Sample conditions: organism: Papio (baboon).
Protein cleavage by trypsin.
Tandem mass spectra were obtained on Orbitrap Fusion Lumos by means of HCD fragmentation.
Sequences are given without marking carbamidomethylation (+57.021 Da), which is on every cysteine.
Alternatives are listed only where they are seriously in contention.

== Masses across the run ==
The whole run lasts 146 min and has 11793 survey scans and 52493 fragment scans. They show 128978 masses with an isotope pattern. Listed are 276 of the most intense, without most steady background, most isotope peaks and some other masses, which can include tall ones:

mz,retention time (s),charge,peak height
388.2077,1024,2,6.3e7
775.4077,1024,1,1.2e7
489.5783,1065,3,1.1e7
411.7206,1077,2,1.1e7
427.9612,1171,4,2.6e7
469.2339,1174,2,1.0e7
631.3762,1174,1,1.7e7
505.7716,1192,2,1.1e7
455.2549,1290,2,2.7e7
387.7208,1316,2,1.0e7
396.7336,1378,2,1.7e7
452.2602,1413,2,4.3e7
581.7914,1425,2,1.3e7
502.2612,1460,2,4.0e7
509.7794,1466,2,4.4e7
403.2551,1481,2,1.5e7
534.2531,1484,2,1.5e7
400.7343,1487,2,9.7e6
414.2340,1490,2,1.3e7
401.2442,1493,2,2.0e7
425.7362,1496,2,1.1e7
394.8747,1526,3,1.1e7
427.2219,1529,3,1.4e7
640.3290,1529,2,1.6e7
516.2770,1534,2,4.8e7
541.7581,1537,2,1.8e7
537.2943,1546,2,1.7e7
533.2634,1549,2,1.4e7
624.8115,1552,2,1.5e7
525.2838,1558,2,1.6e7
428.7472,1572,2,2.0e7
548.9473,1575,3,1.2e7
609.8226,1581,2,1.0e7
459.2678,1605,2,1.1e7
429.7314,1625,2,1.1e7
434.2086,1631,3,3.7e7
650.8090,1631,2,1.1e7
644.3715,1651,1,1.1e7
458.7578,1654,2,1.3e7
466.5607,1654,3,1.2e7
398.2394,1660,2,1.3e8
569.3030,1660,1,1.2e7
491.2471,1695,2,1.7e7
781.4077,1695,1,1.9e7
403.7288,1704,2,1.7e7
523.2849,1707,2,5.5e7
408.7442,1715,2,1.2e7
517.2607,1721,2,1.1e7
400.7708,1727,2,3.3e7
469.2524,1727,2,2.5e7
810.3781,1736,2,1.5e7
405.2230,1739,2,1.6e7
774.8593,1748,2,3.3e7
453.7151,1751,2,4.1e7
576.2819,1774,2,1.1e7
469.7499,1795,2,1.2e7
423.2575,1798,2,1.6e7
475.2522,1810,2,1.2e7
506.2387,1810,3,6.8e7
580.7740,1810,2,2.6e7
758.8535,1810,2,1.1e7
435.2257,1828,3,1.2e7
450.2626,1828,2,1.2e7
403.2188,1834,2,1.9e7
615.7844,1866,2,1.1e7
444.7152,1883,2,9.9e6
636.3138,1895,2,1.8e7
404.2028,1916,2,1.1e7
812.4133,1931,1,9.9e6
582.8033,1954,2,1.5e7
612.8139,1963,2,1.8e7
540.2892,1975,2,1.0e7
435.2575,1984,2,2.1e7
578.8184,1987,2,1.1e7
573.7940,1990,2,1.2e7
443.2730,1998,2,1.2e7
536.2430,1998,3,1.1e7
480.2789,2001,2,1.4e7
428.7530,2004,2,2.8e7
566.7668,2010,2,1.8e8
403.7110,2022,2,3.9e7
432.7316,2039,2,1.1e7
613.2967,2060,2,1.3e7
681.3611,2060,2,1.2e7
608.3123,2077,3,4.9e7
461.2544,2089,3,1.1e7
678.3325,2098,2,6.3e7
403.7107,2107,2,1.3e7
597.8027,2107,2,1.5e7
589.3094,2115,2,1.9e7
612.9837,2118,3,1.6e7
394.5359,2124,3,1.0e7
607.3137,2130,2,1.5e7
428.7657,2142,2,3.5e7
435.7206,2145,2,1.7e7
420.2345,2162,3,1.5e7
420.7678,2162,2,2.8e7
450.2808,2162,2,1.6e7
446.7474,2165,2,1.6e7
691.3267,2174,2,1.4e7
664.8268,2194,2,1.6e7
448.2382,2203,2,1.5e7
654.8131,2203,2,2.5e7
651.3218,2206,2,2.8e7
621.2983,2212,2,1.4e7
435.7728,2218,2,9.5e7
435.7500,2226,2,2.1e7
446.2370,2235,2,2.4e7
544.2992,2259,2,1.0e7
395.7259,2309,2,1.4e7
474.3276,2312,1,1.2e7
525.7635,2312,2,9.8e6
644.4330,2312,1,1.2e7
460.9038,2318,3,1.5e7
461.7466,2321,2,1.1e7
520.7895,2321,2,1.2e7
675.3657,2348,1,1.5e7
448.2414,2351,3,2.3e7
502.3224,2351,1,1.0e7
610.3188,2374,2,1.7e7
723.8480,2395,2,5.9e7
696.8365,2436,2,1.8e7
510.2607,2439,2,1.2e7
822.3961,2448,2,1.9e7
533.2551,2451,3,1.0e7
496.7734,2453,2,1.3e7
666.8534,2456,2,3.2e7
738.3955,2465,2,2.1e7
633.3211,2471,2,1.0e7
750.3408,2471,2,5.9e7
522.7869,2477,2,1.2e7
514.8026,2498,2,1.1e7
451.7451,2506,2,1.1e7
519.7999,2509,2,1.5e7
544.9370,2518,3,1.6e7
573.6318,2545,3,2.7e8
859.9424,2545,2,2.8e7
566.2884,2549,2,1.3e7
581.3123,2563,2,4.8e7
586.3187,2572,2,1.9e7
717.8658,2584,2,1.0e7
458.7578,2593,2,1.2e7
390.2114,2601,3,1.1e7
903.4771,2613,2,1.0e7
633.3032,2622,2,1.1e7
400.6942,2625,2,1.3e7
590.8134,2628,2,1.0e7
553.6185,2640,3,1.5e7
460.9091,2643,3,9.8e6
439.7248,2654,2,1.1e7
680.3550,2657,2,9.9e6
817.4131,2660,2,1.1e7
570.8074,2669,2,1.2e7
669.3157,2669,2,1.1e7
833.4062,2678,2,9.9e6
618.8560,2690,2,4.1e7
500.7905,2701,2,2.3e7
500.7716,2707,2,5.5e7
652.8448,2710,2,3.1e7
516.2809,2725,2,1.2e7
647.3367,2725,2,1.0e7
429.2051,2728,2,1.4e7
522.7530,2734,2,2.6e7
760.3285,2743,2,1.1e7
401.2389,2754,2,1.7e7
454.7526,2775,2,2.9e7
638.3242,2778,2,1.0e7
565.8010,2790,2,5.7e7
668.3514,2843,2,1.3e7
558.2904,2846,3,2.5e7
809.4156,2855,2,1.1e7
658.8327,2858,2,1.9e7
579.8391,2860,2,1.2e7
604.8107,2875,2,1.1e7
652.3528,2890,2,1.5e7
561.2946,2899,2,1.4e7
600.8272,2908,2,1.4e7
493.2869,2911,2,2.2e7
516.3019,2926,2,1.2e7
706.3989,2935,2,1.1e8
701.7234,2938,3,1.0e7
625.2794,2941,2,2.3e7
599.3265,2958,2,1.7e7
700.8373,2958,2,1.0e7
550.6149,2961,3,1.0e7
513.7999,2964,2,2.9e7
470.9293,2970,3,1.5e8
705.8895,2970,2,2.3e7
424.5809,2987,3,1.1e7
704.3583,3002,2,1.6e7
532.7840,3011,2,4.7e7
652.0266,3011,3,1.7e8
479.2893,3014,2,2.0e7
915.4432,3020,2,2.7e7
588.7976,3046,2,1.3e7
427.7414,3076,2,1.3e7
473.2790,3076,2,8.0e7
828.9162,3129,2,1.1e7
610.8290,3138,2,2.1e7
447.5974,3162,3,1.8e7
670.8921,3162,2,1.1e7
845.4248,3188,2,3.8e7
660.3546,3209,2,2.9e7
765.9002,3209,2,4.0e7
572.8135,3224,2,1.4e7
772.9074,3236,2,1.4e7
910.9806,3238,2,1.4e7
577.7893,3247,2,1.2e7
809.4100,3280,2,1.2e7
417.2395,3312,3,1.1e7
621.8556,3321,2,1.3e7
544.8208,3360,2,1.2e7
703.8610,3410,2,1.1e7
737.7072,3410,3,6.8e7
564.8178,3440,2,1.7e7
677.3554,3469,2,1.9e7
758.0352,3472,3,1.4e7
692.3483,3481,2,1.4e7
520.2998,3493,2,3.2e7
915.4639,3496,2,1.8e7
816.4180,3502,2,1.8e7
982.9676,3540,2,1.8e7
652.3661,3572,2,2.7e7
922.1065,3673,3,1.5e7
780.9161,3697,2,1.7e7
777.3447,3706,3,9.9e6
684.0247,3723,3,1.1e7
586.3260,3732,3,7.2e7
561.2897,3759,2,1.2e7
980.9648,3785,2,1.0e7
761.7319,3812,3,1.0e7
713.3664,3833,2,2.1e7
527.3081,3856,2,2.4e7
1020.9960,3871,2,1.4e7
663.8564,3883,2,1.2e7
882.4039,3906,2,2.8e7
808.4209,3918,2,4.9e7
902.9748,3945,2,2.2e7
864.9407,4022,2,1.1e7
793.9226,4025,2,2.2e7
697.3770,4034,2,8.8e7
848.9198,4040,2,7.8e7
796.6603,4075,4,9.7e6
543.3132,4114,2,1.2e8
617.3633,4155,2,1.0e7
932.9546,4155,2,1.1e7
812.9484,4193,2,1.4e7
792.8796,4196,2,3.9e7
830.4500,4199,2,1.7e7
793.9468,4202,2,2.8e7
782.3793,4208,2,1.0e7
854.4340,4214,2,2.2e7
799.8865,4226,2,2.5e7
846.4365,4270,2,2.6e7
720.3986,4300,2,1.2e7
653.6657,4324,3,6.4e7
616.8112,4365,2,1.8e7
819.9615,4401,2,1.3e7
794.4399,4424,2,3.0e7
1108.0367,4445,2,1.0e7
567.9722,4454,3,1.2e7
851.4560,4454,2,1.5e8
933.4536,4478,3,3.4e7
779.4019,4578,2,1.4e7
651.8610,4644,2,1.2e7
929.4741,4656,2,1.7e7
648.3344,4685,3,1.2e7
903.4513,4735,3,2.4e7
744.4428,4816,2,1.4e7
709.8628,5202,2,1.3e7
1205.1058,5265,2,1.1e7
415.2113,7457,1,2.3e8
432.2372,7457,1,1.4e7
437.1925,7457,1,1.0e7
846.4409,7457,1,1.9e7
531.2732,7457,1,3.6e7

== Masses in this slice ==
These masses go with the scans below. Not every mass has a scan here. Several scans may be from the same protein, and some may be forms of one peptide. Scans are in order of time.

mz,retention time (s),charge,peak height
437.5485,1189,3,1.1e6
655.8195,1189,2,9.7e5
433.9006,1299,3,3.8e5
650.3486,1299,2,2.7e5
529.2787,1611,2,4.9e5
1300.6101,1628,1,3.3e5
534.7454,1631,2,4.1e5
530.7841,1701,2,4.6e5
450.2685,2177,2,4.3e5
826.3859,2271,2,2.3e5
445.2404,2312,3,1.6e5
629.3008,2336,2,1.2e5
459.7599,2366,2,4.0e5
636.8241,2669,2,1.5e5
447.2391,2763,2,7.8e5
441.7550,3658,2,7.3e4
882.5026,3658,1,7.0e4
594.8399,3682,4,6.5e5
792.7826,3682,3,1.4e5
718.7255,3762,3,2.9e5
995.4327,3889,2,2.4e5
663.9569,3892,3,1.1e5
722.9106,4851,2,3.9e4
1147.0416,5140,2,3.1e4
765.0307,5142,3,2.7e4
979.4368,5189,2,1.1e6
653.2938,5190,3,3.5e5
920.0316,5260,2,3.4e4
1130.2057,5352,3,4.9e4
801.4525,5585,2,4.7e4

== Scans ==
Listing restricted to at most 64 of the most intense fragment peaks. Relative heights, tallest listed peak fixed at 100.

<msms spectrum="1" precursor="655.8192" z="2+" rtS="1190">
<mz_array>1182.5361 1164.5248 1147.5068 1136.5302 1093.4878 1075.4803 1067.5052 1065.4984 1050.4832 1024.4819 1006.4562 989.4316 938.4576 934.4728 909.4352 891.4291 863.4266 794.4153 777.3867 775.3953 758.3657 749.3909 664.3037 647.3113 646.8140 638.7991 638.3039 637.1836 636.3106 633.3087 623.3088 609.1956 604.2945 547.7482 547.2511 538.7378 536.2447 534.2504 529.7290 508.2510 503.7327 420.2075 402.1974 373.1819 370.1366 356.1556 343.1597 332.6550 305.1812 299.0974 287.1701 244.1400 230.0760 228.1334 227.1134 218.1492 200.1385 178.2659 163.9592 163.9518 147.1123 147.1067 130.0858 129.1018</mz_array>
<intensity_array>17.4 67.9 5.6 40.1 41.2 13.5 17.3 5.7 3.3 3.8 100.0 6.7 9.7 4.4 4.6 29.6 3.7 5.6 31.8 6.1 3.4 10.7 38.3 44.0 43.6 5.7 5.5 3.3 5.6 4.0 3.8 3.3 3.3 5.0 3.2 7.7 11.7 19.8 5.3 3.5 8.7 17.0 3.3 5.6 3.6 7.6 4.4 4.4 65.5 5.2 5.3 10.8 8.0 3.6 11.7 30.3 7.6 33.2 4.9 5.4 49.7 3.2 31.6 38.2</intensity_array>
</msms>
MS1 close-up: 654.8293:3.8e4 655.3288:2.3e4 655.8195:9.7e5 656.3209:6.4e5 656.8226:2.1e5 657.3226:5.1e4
Assignments:
1006.4562: b8+
1164.5248: b10+
305.1812: y3+
147.1123: y1+
647.3113: parent-NH3++
646.8140: parent-H2O++
1093.4878: b9+
1136.5302: a10+
664.3037: b5+
129.1018: y1-H2O+
777.3867: b6+
130.0858: y1-NH3+
218.1492: y2+
891.4291: b7+
534.2504: y5+
1067.5052: y9+
420.2075: y4+
1075.4803: b9-H2O+
227.1134: b2-NH3+
536.2447: b4+
244.1400: b2+
749.3909: a6+
938.4576: y8+
503.7327: b8++
230.0760: int. ND
538.7378: b9-NH3++
200.1385: y2-H2O+
356.1556: b3-NH3+
989.4316: b8-NH3+
775.3953: y7+
1065.4984: a9+
373.1819: b3+
1147.5068: b10-NH3+
636.3106: a5+
287.1701: y3-H2O+
343.1597: int. LND
332.6550: b5++
228.1334: int. LN
508.2510: a4+
758.3657: y7-NH3+
402.1974: y4-H2O+
547.2511: b9++
Top hit: SREYQLNDSAK (confidence 99%)

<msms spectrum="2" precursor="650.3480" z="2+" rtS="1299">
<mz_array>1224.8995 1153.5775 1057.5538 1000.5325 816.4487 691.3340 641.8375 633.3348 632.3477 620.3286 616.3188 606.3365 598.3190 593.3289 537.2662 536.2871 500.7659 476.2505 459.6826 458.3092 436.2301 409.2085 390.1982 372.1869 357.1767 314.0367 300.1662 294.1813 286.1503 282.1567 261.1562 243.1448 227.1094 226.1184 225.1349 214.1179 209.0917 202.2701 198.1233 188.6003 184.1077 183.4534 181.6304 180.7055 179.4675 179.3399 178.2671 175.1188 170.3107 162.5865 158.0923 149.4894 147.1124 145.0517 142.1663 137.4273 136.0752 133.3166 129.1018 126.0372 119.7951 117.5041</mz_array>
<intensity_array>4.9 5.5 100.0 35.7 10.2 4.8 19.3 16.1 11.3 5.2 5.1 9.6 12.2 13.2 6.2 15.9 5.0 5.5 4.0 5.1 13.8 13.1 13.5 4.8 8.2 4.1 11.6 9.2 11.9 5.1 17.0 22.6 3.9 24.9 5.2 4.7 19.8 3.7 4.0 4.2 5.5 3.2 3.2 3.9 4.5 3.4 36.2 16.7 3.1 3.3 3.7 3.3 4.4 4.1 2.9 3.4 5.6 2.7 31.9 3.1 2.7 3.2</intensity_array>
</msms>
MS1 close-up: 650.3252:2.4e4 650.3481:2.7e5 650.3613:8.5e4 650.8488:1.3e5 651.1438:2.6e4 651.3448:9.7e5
Assignments:
1057.5538: y11+
1000.5325: y10+
129.1018: y1-H2O+
226.1184: b2-NH3+
243.1448: b2+
641.8375: parent-NH3++
593.3289: y12++
300.1662: b3+
816.4487: y8+
1153.5775: b12+
620.3286: y6+
225.1349: b2-H2O+
282.1567: b3-H2O+
500.7659: y10++
147.1124: y1+
Top hit: NKGPSPVSSEGIK (confidence 99%)

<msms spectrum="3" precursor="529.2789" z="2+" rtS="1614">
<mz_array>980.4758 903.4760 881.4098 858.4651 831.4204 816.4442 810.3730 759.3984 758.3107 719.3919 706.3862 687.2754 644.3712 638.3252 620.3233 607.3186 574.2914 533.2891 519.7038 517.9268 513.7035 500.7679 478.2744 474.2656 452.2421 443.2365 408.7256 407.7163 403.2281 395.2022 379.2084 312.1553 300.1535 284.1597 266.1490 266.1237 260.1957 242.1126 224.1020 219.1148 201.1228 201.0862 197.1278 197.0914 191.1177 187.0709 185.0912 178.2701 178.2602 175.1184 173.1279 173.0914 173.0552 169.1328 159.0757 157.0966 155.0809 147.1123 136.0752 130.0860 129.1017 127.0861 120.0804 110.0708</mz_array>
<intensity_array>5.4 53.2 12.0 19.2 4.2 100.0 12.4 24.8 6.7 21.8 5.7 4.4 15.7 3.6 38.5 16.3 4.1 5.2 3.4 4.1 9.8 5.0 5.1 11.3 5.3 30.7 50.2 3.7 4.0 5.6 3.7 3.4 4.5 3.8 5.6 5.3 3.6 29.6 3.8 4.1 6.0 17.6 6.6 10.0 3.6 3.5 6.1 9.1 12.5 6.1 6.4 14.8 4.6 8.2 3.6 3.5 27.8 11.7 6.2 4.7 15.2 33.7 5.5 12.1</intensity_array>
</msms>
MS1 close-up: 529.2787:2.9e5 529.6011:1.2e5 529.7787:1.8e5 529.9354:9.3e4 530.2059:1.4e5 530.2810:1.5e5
Compared with scan 2, the neutral mass is about 242.14 Da lighter. The peaks in common include scan 2's y1+, y6+, y8+ and y10++.
Assignments:
816.4442: y8+
903.4760: y9+
408.7256: y8++
620.3233: y6+
127.0861: a2+
443.2365: y9-H2O++
242.1126: b3+
155.0809: b2+
719.3919: y7+
129.1017: y1-H2O+
147.1123: y1+
169.1328: int. PV-CO
197.1278: int. PV
185.0912: int. PS
266.1490: int. SPV-H2O
452.2421: y9++
533.2891: y5+
500.7679: y10++
130.0860: y1-NH3+
300.1535: int. EGI
224.1020: b3-H2O+
284.1597: int. SPV
260.1957: y2+
159.0757: int. EG-CO
157.0966: int. PS-CO
187.0709: int. EG
Top hit: GPSPVSSEGIK (confidence 99%)

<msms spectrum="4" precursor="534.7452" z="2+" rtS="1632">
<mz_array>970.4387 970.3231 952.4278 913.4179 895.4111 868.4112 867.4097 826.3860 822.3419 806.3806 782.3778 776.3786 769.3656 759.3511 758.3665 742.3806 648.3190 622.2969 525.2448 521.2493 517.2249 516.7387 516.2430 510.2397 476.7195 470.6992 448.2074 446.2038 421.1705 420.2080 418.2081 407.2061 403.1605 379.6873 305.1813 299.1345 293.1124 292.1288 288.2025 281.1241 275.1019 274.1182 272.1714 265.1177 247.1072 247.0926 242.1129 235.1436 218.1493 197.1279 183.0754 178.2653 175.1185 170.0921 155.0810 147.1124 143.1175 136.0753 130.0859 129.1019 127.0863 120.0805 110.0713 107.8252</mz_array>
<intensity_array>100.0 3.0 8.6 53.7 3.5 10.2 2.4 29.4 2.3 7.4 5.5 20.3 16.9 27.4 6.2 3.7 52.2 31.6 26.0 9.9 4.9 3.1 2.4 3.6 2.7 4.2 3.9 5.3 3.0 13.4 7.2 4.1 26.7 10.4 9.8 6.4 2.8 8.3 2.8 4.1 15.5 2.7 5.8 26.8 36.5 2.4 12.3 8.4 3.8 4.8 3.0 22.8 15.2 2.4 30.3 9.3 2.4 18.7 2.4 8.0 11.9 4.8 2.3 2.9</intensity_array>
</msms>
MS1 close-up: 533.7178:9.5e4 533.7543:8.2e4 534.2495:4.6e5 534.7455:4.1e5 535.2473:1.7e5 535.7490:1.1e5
Against scan 1, this peptide measures about 242.15 Da lighter. The peaks in common include scan 1's y1+, y2+, y3+ and y4+.
Assignments:
648.3190: y6+
759.3511: y7-NH3+
265.1177: a2+
403.1605: b3-H2O+
776.3786: y7+
136.0753: imm Y
275.1019: b2-H2O+
420.2080: y4+
379.6873: y7-H2O++
305.1813: y3+
147.1124: y1+
129.1019: y1-H2O+
758.3665: y7-H2O+
517.2249: b4-NH3+
218.1493: y2+
421.1705: b3+
293.1124: b2+
516.2430: b4-H2O+
130.0859: y1-NH3+
Top hit: EYQLN(deam)DSAK (confidence 99%)

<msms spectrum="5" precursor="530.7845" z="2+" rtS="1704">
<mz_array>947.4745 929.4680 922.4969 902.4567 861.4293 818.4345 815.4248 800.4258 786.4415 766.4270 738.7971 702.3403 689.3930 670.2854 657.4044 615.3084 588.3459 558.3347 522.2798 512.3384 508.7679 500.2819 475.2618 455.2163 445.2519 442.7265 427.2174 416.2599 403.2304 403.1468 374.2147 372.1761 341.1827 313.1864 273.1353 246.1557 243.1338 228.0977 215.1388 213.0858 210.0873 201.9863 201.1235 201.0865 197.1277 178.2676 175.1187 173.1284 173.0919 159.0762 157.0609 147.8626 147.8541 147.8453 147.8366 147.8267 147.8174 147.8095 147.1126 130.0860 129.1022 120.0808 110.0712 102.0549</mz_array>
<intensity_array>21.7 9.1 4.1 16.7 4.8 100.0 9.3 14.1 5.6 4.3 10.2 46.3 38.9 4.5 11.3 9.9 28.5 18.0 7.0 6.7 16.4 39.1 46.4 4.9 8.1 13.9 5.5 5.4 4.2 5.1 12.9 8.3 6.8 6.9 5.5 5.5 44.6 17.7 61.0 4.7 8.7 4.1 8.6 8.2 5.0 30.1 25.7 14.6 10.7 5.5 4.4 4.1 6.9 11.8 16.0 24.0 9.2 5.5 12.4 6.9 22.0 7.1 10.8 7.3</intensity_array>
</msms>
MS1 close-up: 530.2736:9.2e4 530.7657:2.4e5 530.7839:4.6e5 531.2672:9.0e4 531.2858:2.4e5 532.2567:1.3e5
Assignments:
818.4345: y7+
215.1388: a2+
475.2618: y4+
243.1338: b2+
689.3930: y6+
588.3459: y5+
175.1187: y1+
947.4745: y8+
800.4258: y7-H2O+
374.2147: y3+
929.4680: y8-H2O+
372.1761: b3+
102.0549: imm E
246.1557: y2+
455.2163: b4-H2O+
Top hit: LEETITQAR (confidence 99%)

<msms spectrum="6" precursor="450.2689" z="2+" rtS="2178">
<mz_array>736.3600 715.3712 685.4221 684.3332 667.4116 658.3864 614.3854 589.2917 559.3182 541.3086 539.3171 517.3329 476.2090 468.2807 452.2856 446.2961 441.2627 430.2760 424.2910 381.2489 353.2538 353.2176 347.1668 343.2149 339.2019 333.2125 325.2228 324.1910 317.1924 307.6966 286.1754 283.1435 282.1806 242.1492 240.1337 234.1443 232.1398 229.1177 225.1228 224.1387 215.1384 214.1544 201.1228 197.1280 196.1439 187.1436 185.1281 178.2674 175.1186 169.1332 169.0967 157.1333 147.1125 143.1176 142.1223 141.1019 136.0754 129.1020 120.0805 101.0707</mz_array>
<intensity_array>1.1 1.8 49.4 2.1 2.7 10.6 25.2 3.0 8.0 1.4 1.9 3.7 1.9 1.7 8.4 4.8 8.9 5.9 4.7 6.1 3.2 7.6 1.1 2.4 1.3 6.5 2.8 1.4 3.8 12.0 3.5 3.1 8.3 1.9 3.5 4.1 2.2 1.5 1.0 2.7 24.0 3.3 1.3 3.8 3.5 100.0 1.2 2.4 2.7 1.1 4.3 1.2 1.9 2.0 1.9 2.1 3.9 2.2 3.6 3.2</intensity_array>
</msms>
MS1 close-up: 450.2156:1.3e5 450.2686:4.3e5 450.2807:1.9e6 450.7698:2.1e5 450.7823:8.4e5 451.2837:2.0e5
Assignments:
658.3864: y6+
441.2627: parent-H2O++
559.3182: y5+
430.2760: y4+
317.1924: y3+
214.1544: a2+
101.0707: a1+
224.1387: b2-H2O+
175.1186: y1+
242.1492: b2+
324.1910: b3-NH3+
541.3086: y5-H2O+
225.1228: b2-NH3+
Top hit: QLVEIAAR (confidence 90%)
Looks chimeric with: TIAPALVSK, charge 2, m/z 450.28; its peaks: y1+ 147.1125, b2+ 215.1384, y2+ 234.1443, b3+ 286.1754, y3+ 333.2125, y4+ 446.2961, y5+ 517.3329, y6+ 614.3854, y7+ 685.4221

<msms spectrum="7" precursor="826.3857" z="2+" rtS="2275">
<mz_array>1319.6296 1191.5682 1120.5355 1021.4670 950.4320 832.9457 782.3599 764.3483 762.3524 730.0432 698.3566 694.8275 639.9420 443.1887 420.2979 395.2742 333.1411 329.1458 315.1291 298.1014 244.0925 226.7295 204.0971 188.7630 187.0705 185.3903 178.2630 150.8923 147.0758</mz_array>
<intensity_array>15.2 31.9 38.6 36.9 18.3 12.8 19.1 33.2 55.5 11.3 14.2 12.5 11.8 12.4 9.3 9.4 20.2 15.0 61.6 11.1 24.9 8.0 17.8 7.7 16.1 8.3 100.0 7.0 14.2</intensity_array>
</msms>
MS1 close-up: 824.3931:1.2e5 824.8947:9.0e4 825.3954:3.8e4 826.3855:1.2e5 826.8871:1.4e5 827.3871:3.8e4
Assignments: no ion series assigned
Top hit: none found

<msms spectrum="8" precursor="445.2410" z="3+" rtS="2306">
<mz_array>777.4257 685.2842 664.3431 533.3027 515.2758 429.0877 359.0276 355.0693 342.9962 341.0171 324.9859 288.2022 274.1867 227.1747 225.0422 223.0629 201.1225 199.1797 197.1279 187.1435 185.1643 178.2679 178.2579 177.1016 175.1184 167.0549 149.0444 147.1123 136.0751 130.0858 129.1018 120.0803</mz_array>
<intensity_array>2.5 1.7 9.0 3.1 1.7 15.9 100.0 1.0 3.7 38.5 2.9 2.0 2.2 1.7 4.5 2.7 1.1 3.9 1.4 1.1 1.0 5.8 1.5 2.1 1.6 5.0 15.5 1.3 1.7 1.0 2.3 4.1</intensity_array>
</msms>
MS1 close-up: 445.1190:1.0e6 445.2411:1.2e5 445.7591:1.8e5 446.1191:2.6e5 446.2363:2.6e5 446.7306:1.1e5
Assignments:
274.1867: y2+
136.0751: imm Y
175.1184: y1+
Top hit: TPNKIDLYDVR (confidence 60%)

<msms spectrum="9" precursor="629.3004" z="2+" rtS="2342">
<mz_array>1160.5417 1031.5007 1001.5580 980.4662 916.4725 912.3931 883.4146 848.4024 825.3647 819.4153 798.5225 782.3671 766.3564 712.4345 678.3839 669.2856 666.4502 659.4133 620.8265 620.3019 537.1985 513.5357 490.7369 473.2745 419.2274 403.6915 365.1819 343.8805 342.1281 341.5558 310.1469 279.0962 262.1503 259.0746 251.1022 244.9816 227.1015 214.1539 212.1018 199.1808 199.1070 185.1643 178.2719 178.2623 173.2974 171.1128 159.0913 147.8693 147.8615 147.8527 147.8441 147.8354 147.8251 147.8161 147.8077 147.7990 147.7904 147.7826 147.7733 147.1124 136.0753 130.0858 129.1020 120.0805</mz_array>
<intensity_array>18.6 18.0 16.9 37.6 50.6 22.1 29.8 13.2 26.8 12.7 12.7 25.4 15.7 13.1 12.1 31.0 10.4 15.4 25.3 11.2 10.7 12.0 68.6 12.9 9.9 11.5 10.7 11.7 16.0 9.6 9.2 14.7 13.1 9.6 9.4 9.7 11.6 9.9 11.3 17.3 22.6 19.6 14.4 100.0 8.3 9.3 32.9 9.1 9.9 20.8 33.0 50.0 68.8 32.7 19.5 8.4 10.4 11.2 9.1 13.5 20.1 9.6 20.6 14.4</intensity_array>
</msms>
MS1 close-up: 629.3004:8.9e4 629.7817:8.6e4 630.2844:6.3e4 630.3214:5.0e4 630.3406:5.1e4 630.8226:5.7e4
Assignments:
916.4725: y8+
199.1070: a2+
1160.5417: y10+
1031.5007: y9+
342.1281: b3+
262.1503: y2+
819.4153: y7+
227.1015: b2+
620.3019: parent-H2O++
Top hit: PEDPSLLEDSR (confidence 80%)

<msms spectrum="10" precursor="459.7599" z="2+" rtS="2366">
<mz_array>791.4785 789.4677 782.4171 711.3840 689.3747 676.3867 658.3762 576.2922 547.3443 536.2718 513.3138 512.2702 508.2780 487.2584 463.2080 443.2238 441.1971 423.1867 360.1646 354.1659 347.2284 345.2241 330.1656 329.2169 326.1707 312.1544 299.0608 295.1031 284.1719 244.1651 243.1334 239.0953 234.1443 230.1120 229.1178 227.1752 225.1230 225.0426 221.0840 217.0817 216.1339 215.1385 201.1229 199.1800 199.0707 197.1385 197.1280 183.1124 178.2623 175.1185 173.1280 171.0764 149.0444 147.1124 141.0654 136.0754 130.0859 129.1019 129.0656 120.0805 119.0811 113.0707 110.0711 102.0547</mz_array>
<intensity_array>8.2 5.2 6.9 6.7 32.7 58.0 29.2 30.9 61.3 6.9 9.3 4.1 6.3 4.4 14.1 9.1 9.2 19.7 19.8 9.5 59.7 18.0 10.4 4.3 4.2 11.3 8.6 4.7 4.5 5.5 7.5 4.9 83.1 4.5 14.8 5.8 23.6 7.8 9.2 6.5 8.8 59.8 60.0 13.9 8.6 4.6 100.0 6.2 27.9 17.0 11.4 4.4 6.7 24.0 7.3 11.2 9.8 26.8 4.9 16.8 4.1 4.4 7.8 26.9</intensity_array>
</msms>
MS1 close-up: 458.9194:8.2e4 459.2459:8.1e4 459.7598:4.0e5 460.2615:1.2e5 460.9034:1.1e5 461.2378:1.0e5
Assignments:
234.1443: y2+
547.3443: y5+
201.1229: int. SI
215.1385: a2+
347.2284: y3+
676.3867: y6+
658.3762: y6-H2O+
102.0547: a1+
129.1019: y1-H2O+
147.1124: y1+
225.1230: b2-H2O+
199.1800: int. II-CO
173.1280: int. SI-CO
312.1544: int. LES-H2O
330.1656: int. LES
130.0859: y1-NH3+
354.1659: b3-H2O+
441.1971: b4-H2O+
216.1339: y2-H2O+
199.0707: int. ES-H2O
243.1334: b2+
217.0817: int. ES
183.1124: int. SI-H2O
227.1752: int. II
789.4677: y7+
329.2169: y3-H2O+
Top hit: ELESIISK (confidence 99%)

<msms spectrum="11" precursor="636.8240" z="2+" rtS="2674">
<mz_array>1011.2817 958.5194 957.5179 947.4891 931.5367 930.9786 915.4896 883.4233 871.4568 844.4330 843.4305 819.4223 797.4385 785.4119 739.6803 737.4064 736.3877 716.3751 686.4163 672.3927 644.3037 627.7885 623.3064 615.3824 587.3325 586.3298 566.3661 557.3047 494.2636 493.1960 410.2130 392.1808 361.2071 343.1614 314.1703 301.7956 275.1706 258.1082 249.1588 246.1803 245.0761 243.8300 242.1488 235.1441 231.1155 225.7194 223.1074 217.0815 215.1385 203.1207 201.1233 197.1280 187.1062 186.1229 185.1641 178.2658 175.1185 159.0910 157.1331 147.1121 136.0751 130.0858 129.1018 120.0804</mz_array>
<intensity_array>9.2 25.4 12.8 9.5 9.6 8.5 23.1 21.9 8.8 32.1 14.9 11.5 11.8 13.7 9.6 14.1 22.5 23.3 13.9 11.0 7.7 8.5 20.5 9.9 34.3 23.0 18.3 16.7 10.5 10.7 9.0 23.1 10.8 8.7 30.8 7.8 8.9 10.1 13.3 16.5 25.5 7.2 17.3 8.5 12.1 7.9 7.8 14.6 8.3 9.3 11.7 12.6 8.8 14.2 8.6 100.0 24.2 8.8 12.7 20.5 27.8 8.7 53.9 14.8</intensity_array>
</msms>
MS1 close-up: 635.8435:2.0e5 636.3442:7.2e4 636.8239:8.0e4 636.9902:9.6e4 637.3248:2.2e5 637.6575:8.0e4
Assignments:
129.1018: y1-H2O+
245.0761: b2+
915.4896: y8+
147.1121: y1+
217.0815: a2+
686.4163: y6+
615.3824: y5+
275.1706: y2+
130.0858: y1-NH3+
Top hit: DEINDALINQK (confidence 90%)
Looks chimeric with: AGKPVICATQM(ox)LESM(ox)IK, charge 3, m/z 636.99; its peaks: y4+ 494.2636, b6+ 566.3661, y5+ 623.3064, y6+ 736.3877, y7+ 883.4233

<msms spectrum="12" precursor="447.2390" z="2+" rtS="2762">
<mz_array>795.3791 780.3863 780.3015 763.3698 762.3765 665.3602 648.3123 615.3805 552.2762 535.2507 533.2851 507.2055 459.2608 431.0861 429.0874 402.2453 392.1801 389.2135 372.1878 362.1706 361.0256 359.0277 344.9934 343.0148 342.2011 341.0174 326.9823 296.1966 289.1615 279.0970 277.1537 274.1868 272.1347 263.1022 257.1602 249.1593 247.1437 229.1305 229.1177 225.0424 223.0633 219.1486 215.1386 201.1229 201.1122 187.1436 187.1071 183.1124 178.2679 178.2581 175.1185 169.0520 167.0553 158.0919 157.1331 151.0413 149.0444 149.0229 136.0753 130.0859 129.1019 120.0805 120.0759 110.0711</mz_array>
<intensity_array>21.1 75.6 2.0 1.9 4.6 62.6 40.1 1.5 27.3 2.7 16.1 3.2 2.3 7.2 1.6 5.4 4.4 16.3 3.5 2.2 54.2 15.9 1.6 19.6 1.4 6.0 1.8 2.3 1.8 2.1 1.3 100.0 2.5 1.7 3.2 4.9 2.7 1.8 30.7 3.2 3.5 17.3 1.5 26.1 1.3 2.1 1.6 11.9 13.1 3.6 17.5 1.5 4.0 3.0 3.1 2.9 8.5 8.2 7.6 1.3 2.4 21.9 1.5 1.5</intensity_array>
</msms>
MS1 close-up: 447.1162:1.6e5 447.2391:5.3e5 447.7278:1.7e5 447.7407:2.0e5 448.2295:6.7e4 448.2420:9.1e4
Assignments:
274.1868: y2+
780.3863: y6+
665.3602: y5+
229.1177: b2+
552.2762: y4+
201.1229: a2+
175.1185: y1+
389.2135: y3+
136.0753: imm Y
249.1593: int. LY-CO
762.3765: y6-H2O+
392.1801: int. DLY
372.1878: y3-NH3+
507.2055: int. DLYD
257.1602: y2-NH3+
158.0919: y1-NH3+
535.2507: y4-NH3+
279.0970: int. YD
342.2011: b3+
277.1537: int. LY
Top hit: IDLYDVR (confidence 99%)
Looks chimeric with: VFDMLNR, charge 2, m/z 447.73; its peaks: b2+ 247.1437, y2+ 289.1615, b3+ 362.1706, y3+ 402.2453, y4+ 533.2851, y5+ 648.3123, y6+ 795.3791

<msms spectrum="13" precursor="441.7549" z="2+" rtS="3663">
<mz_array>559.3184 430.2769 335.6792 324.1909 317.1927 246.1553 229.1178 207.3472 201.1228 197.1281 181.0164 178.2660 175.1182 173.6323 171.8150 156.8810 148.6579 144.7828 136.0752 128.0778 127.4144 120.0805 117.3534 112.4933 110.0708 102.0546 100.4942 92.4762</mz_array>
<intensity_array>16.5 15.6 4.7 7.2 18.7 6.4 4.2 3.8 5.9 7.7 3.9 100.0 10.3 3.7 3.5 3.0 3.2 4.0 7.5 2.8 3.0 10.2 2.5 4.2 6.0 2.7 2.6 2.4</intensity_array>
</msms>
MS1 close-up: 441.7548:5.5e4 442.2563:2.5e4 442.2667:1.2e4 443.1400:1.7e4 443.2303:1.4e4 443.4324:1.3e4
Compared with scan 6, the neutral mass is about 17.03 Da lighter. The peaks in common include scan 6's y1+, y3+, y4+ and y5+.
Assignments:
317.1927: y3+
559.3184: y5+
430.2769: y4+
175.1182: y1+
197.1281: a2+
324.1909: b3+
246.1553: y2+
102.0546: imm E
Top hit: (pyro)-QLVEIAAR (confidence 99%)

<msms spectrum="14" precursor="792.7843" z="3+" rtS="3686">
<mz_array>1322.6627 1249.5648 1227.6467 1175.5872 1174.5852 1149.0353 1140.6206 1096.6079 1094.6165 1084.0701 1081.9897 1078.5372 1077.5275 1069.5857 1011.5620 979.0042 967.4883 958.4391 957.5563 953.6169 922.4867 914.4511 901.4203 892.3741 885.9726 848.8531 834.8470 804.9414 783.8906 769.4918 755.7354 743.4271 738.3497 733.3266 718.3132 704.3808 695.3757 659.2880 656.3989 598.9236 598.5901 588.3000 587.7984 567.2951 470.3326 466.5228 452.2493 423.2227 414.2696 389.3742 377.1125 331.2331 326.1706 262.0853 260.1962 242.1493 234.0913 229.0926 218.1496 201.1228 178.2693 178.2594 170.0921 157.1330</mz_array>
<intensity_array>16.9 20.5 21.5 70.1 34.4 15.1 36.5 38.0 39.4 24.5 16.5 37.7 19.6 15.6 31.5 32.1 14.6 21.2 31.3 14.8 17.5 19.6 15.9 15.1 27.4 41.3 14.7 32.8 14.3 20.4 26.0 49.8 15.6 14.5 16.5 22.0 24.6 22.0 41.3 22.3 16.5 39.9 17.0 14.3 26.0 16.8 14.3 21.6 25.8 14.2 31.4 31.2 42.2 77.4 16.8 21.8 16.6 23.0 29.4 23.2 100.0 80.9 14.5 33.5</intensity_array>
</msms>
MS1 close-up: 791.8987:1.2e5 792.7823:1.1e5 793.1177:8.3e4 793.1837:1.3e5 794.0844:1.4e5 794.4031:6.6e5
Assignments:
1096.6079: y20++
157.1330: a2+
1011.5620: y18++
414.2696: y4+
242.1493: b3+
769.4918: y7+
260.1962: y2+
953.6169: y9+
Top hit: AIGISNFNHLQVEAILNKPGLK (confidence 90%)

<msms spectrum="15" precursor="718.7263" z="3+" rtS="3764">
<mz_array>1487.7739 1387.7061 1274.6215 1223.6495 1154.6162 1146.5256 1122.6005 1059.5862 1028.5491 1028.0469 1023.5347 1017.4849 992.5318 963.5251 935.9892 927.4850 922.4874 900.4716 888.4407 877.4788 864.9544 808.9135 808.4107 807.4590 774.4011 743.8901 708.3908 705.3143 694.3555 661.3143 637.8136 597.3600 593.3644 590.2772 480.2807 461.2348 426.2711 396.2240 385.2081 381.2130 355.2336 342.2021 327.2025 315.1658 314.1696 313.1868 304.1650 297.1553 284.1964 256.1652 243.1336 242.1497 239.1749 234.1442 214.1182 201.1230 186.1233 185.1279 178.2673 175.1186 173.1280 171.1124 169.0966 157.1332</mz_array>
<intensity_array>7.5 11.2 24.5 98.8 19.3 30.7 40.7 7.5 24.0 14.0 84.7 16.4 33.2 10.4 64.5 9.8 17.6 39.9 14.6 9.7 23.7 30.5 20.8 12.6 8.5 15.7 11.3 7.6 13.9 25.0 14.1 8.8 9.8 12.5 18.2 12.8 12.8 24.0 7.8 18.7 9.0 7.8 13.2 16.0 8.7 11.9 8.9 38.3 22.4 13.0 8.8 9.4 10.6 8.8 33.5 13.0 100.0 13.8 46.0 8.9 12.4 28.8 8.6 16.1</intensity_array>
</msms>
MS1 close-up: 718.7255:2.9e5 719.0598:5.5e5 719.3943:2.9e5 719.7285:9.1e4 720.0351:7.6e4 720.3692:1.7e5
Assignments:
935.9892: y17++
900.4716: y16++
992.5318: y18++
1146.5256: y10+
808.9135: y14++ isotope
171.1124: b2+
661.3143: y6+
1274.6215: y11+
1028.5491: y19++ isotope
864.9544: y15++
284.1964: b3+
808.4107: y14++
1017.4849: y9+
743.8901: y13++
888.4407: y8+
637.8136: y11++
1028.0469: y19++
694.3555: y12++
327.2025: int. AIAA
256.1652: int. AIA
426.2711: b5+
461.2348: y4+
590.2772: y5+
1387.7061: y12+
927.4850: y17-NH3++
355.2336: b4+
314.1696: int. ALE
774.4011: y7+
385.2081: int. AALE
342.2021: int. LEV
Top hit: VAIAALEVLKEENLAENAEK (confidence 99%)

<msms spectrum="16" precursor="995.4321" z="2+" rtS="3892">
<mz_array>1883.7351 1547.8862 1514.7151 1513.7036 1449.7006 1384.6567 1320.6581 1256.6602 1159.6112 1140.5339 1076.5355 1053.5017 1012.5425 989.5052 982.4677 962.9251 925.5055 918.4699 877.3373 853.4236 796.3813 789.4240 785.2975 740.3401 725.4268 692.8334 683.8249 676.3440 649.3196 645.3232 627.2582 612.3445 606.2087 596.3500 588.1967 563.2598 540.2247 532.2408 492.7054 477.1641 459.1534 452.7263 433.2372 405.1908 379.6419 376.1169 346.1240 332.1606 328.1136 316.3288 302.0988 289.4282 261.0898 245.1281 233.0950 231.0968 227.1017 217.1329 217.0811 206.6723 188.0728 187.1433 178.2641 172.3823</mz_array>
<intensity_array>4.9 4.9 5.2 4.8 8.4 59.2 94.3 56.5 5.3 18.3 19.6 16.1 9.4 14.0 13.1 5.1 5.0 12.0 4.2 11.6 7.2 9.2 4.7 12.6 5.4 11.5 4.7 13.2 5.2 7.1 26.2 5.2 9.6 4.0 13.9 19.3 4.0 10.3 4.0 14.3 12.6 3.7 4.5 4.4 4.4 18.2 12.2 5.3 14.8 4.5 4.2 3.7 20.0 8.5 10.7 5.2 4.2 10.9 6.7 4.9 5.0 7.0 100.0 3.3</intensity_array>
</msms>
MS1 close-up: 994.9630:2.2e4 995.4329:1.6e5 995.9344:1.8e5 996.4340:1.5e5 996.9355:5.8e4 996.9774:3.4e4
Assignments:
1320.6581: y12-CH4SO+
1384.6567: y12+
627.2582: y5+
261.0898: b2+
1076.5355: y10-CH4SO+
563.2598: y5-CH4SO+
1140.5339: y10+
376.1169: b3+
1053.5017: y9+
328.1136: int. EDT-H2O
477.1641: b4+
989.5052: y9-CH4SO+
588.1967: b5-H2O+
676.3440: y6-CH4SO+
982.4677: y8+
740.3401: y6+
459.1534: b4-H2O+
346.1240: int. EDT
918.4699: y8-CH4SO+
853.4236: y7+
692.8334: y12++
233.0950: a2+
532.2408: int. PFSAE
606.2087: b5+
789.4240: y7-CH4SO+
1449.7006: y13-CH4SO+
645.3232: int. PFSAEL
332.1606: int. PFS
1514.7151: y13+ isotope
1513.7036: y13+
683.8249: y12-H2O++
405.1908: y3-CH4SO+
540.2247: y4+
Top hit: MEDTEPFSAELLSAM(ox)M(ox)R (confidence 99%)

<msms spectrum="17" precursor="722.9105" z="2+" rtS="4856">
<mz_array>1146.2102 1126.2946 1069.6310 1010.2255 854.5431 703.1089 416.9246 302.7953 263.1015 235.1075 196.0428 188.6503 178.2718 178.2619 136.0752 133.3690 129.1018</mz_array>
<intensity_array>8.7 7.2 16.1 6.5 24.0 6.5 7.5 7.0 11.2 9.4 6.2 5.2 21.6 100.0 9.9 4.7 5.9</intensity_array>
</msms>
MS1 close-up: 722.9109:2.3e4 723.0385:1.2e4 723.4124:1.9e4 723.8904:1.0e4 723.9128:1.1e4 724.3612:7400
Assignments:
854.5431: y8+
1069.6310: y10+
263.1015: b2+
235.1075: a2+
Top hit: DFLSQPSLGLLVR (confidence 90%)

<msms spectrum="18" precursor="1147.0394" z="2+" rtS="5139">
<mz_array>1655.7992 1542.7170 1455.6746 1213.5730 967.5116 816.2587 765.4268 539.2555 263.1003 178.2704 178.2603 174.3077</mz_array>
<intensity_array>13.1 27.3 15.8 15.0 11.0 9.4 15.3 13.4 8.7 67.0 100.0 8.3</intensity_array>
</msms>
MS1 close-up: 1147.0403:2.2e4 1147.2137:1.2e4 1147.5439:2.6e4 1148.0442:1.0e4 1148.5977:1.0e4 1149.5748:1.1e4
Assignments:
1542.7170: y13+
1455.6746: y12+
765.4268: y6+
1213.5730: y10+
539.2555: y4+
1655.7992: y14+
967.5116: y8+
Top hit: VFDFELSNQDMTTLLSYNR (confidence 90%)

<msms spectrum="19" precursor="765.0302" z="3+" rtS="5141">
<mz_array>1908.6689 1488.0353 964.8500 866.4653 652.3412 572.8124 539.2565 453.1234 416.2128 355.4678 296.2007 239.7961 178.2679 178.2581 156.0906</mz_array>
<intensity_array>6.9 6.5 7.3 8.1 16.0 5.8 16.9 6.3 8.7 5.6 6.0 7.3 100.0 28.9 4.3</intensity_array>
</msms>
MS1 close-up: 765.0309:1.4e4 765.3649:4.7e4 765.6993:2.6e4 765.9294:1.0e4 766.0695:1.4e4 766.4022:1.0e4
Assignments:
539.2565: y4+
652.3412: y5+
866.4653: y7+
Top hit: VFDFELSNQDMTTLLSYNR (confidence 60%)

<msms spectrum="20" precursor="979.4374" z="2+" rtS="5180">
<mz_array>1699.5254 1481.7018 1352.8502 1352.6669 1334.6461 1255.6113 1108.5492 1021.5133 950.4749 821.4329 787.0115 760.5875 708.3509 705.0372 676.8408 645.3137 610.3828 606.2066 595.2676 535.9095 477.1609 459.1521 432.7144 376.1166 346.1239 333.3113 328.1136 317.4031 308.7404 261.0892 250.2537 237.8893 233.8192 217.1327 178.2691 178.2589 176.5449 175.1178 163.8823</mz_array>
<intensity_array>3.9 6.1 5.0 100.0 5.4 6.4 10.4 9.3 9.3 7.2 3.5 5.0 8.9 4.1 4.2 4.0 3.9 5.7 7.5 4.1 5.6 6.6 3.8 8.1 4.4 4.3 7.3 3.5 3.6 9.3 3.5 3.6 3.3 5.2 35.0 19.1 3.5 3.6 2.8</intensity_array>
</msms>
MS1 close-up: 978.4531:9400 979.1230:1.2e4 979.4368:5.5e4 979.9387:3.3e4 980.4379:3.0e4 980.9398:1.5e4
Compared with scan 16, this peptide measures about 31.99 Da lighter. Recurring here: scan 16's b2+, b3+, b4+ and b5+. Shifted by that mass: that scan's y5+ to 595.2676, y6+ to 708.3509, y7+ to 821.4329, y8+ to 950.4749, y9+ to 1021.5133.
Assignments:
1352.6669: y12+
1108.5492: y10+
1021.5133: y9+
950.4749: y8+
261.0892: b2+
708.3509: y6+
376.1166: b3+
595.2676: y5+
328.1136: int. EDT-H2O
821.4329: y7+
459.1521: b4-H2O+
1255.6113: y11+
1481.7018: y13+
606.2066: b5+
477.1609: b4+
1334.6461: y12-H2O+
346.1239: int. EDT
676.8408: y12++
175.1178: y1+
Top hit: MEDTEPFSAELLSAMMR (confidence 99%)

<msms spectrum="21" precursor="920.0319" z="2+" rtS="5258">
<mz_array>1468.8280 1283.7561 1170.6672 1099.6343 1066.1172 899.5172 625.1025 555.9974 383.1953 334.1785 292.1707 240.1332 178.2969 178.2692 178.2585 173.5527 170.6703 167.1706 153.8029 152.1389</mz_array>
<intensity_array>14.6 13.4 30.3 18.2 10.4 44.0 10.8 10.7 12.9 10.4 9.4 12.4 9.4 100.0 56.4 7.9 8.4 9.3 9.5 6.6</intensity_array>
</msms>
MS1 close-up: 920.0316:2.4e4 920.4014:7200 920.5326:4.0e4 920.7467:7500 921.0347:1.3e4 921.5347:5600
Assignments:
899.5172: y9+
1170.6672: y12+
1099.6343: y11+
1468.8280: y15+
1283.7561: y13+
240.1332: b3-H2O+
Top hit: ASVLGQLASLPGLDLGSLK (confidence 90%)

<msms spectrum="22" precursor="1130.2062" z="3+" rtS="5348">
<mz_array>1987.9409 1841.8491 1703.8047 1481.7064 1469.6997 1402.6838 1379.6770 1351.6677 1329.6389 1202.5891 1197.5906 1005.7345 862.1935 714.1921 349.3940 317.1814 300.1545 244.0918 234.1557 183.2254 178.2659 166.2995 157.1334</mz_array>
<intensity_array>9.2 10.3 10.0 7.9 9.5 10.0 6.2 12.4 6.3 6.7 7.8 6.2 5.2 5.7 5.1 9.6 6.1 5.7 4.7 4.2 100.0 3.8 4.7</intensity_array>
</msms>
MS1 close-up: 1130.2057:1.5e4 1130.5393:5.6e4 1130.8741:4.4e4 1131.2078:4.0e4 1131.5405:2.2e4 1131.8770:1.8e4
Assignments: no ion series assigned
Top hit: unassigned
Part of the spectrum fits: LADQCTGLQGFLVFHSFGGGTGSGFTSLLMER, charge 3, m/z 1130.88; its peaks: b3+ 300.1545, y11+ 1197.5906, y15+ 1469.6997, y17+ 1703.8047, y19+ 1987.9409

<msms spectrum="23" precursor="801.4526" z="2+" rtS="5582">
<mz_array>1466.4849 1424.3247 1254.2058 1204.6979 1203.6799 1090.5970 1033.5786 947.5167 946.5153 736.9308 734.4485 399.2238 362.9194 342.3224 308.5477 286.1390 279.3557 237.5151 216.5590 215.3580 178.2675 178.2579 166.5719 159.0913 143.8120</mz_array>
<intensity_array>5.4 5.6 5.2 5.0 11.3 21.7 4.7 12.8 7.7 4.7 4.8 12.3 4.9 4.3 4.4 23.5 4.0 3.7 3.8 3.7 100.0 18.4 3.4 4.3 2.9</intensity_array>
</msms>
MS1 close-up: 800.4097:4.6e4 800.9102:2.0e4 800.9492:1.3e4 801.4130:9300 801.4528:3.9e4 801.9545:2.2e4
Assignments:
286.1390: b3+
1090.5970: y11+
399.2238: b4+
1203.6799: y12+
736.9308: y15++
1033.5786: y10+
Top hit: (ac)-SVGIIGAGQLAYALAR (confidence 90%)

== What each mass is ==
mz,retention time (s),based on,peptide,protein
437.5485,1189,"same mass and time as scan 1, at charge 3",SREYQLNDSAK,Guanine nucleotide-binding protein G(o) subunit alpha (A0A2I3MEU8)
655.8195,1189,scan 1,SREYQLNDSAK,Guanine nucleotide-binding protein G(o) subunit alpha (A0A2I3MEU8)
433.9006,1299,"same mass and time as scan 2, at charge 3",NKGPSPVSSEGIK,SLC12A5
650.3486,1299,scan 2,NKGPSPVSSEGIK,SLC12A5
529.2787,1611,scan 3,GPSPVSSEGIK,SLC12A5
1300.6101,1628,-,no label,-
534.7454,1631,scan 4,EYQLN(deam)DSAK,Guanine nucleotide-binding protein G(o) subunit alpha (A0A2I3MEU8)
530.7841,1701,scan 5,LEETITQAR,CACNA2D1
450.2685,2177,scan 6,QLVEIAAR,CACNA2D1
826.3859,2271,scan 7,no label,-
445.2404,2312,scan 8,TPNKIDLYDVR (uncertain),"CACNA2D1, if the peptide is right"
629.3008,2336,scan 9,PEDPSLLEDSR (uncertain),"aldose reductase (A0A096N0G7), if the peptide is right"
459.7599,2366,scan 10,ELESIISK,CD38
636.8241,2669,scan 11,DEINDALINQK,MARK1
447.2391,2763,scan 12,IDLYDVR,CACNA2D1
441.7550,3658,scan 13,(pyro)-QLVEIAAR,CACNA2D1
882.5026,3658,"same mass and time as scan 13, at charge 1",(pyro)-QLVEIAAR,CACNA2D1
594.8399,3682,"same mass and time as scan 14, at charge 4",AIGISNFNHLQVEAILNKPGLK,aldose reductase (A0A096N0G7)
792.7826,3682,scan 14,AIGISNFNHLQVEAILNKPGLK,aldose reductase (A0A096N0G7)
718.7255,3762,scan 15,VAIAALEVLKEENLAENAEK,OAT
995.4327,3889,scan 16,MEDTEPFSAELLSAM(ox)M(ox)R,Guanine nucleotide-binding protein G(o) subunit alpha (A0A2I3MEU8)
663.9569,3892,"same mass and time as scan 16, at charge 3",MEDTEPFSAELLSAM(ox)M(ox)R,Guanine nucleotide-binding protein G(o) subunit alpha (A0A2I3MEU8)
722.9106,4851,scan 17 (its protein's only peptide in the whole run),DFLSQPSLGLLVR,TIAM1 (rests on one peptide)
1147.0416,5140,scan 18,VFDFELSNQDMTTLLSYNR,aldose reductase (A0A096N0G7)
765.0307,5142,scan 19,VFDFELSNQDMTTLLSYNR (uncertain),"aldose reductase (A0A096N0G7), if the peptide is right"
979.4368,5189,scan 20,MEDTEPFSAELLSAMMR,Guanine nucleotide-binding protein G(o) subunit alpha (A0A2I3MEU8)
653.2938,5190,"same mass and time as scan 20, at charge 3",MEDTEPFSAELLSAMMR,Guanine nucleotide-binding protein G(o) subunit alpha (A0A2I3MEU8)
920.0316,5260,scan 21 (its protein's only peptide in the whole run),ASVLGQLASLPGLDLGSLK,CPLX3 (rests on one peptide)
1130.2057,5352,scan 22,no label,-
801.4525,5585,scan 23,(ac)-SVGIIGAGQLAYALAR,PYCR2

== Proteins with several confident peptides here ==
- Scans 1, 4, 16 and 20: 3 peptides of Guanine nucleotide-binding protein G(o) subunit alpha (A0A2I3MEU8, Papio anubis). These scans cover residues 114-130 and 144-154 of its 354 residues.
- Scans 2 and 3: 2 peptides of Solute carrier family 12 member 5 (SLC12A5, A0A2I3LVB6, Papio anubis). These scans cover residues 1041-1053 of its 1139 residues.
- Scans 5, 6, 12 and 13: 3 peptides of Calcium voltage-gated channel auxiliary subunit alpha2delta 1 (CACNA2D1, A0A8I5NNI7, Papio anubis). These scans cover residues 77-84, 233-239 and 635-643 of its 1117 residues. Scan 8 may belong here too.
- Scans 14 and 18: 2 peptides of aldose reductase (A0A096N0G7, Papio anubis). These scans cover residues 318-339 and 438-456 of its 478 residues. Scans 9 and 19 may belong here too.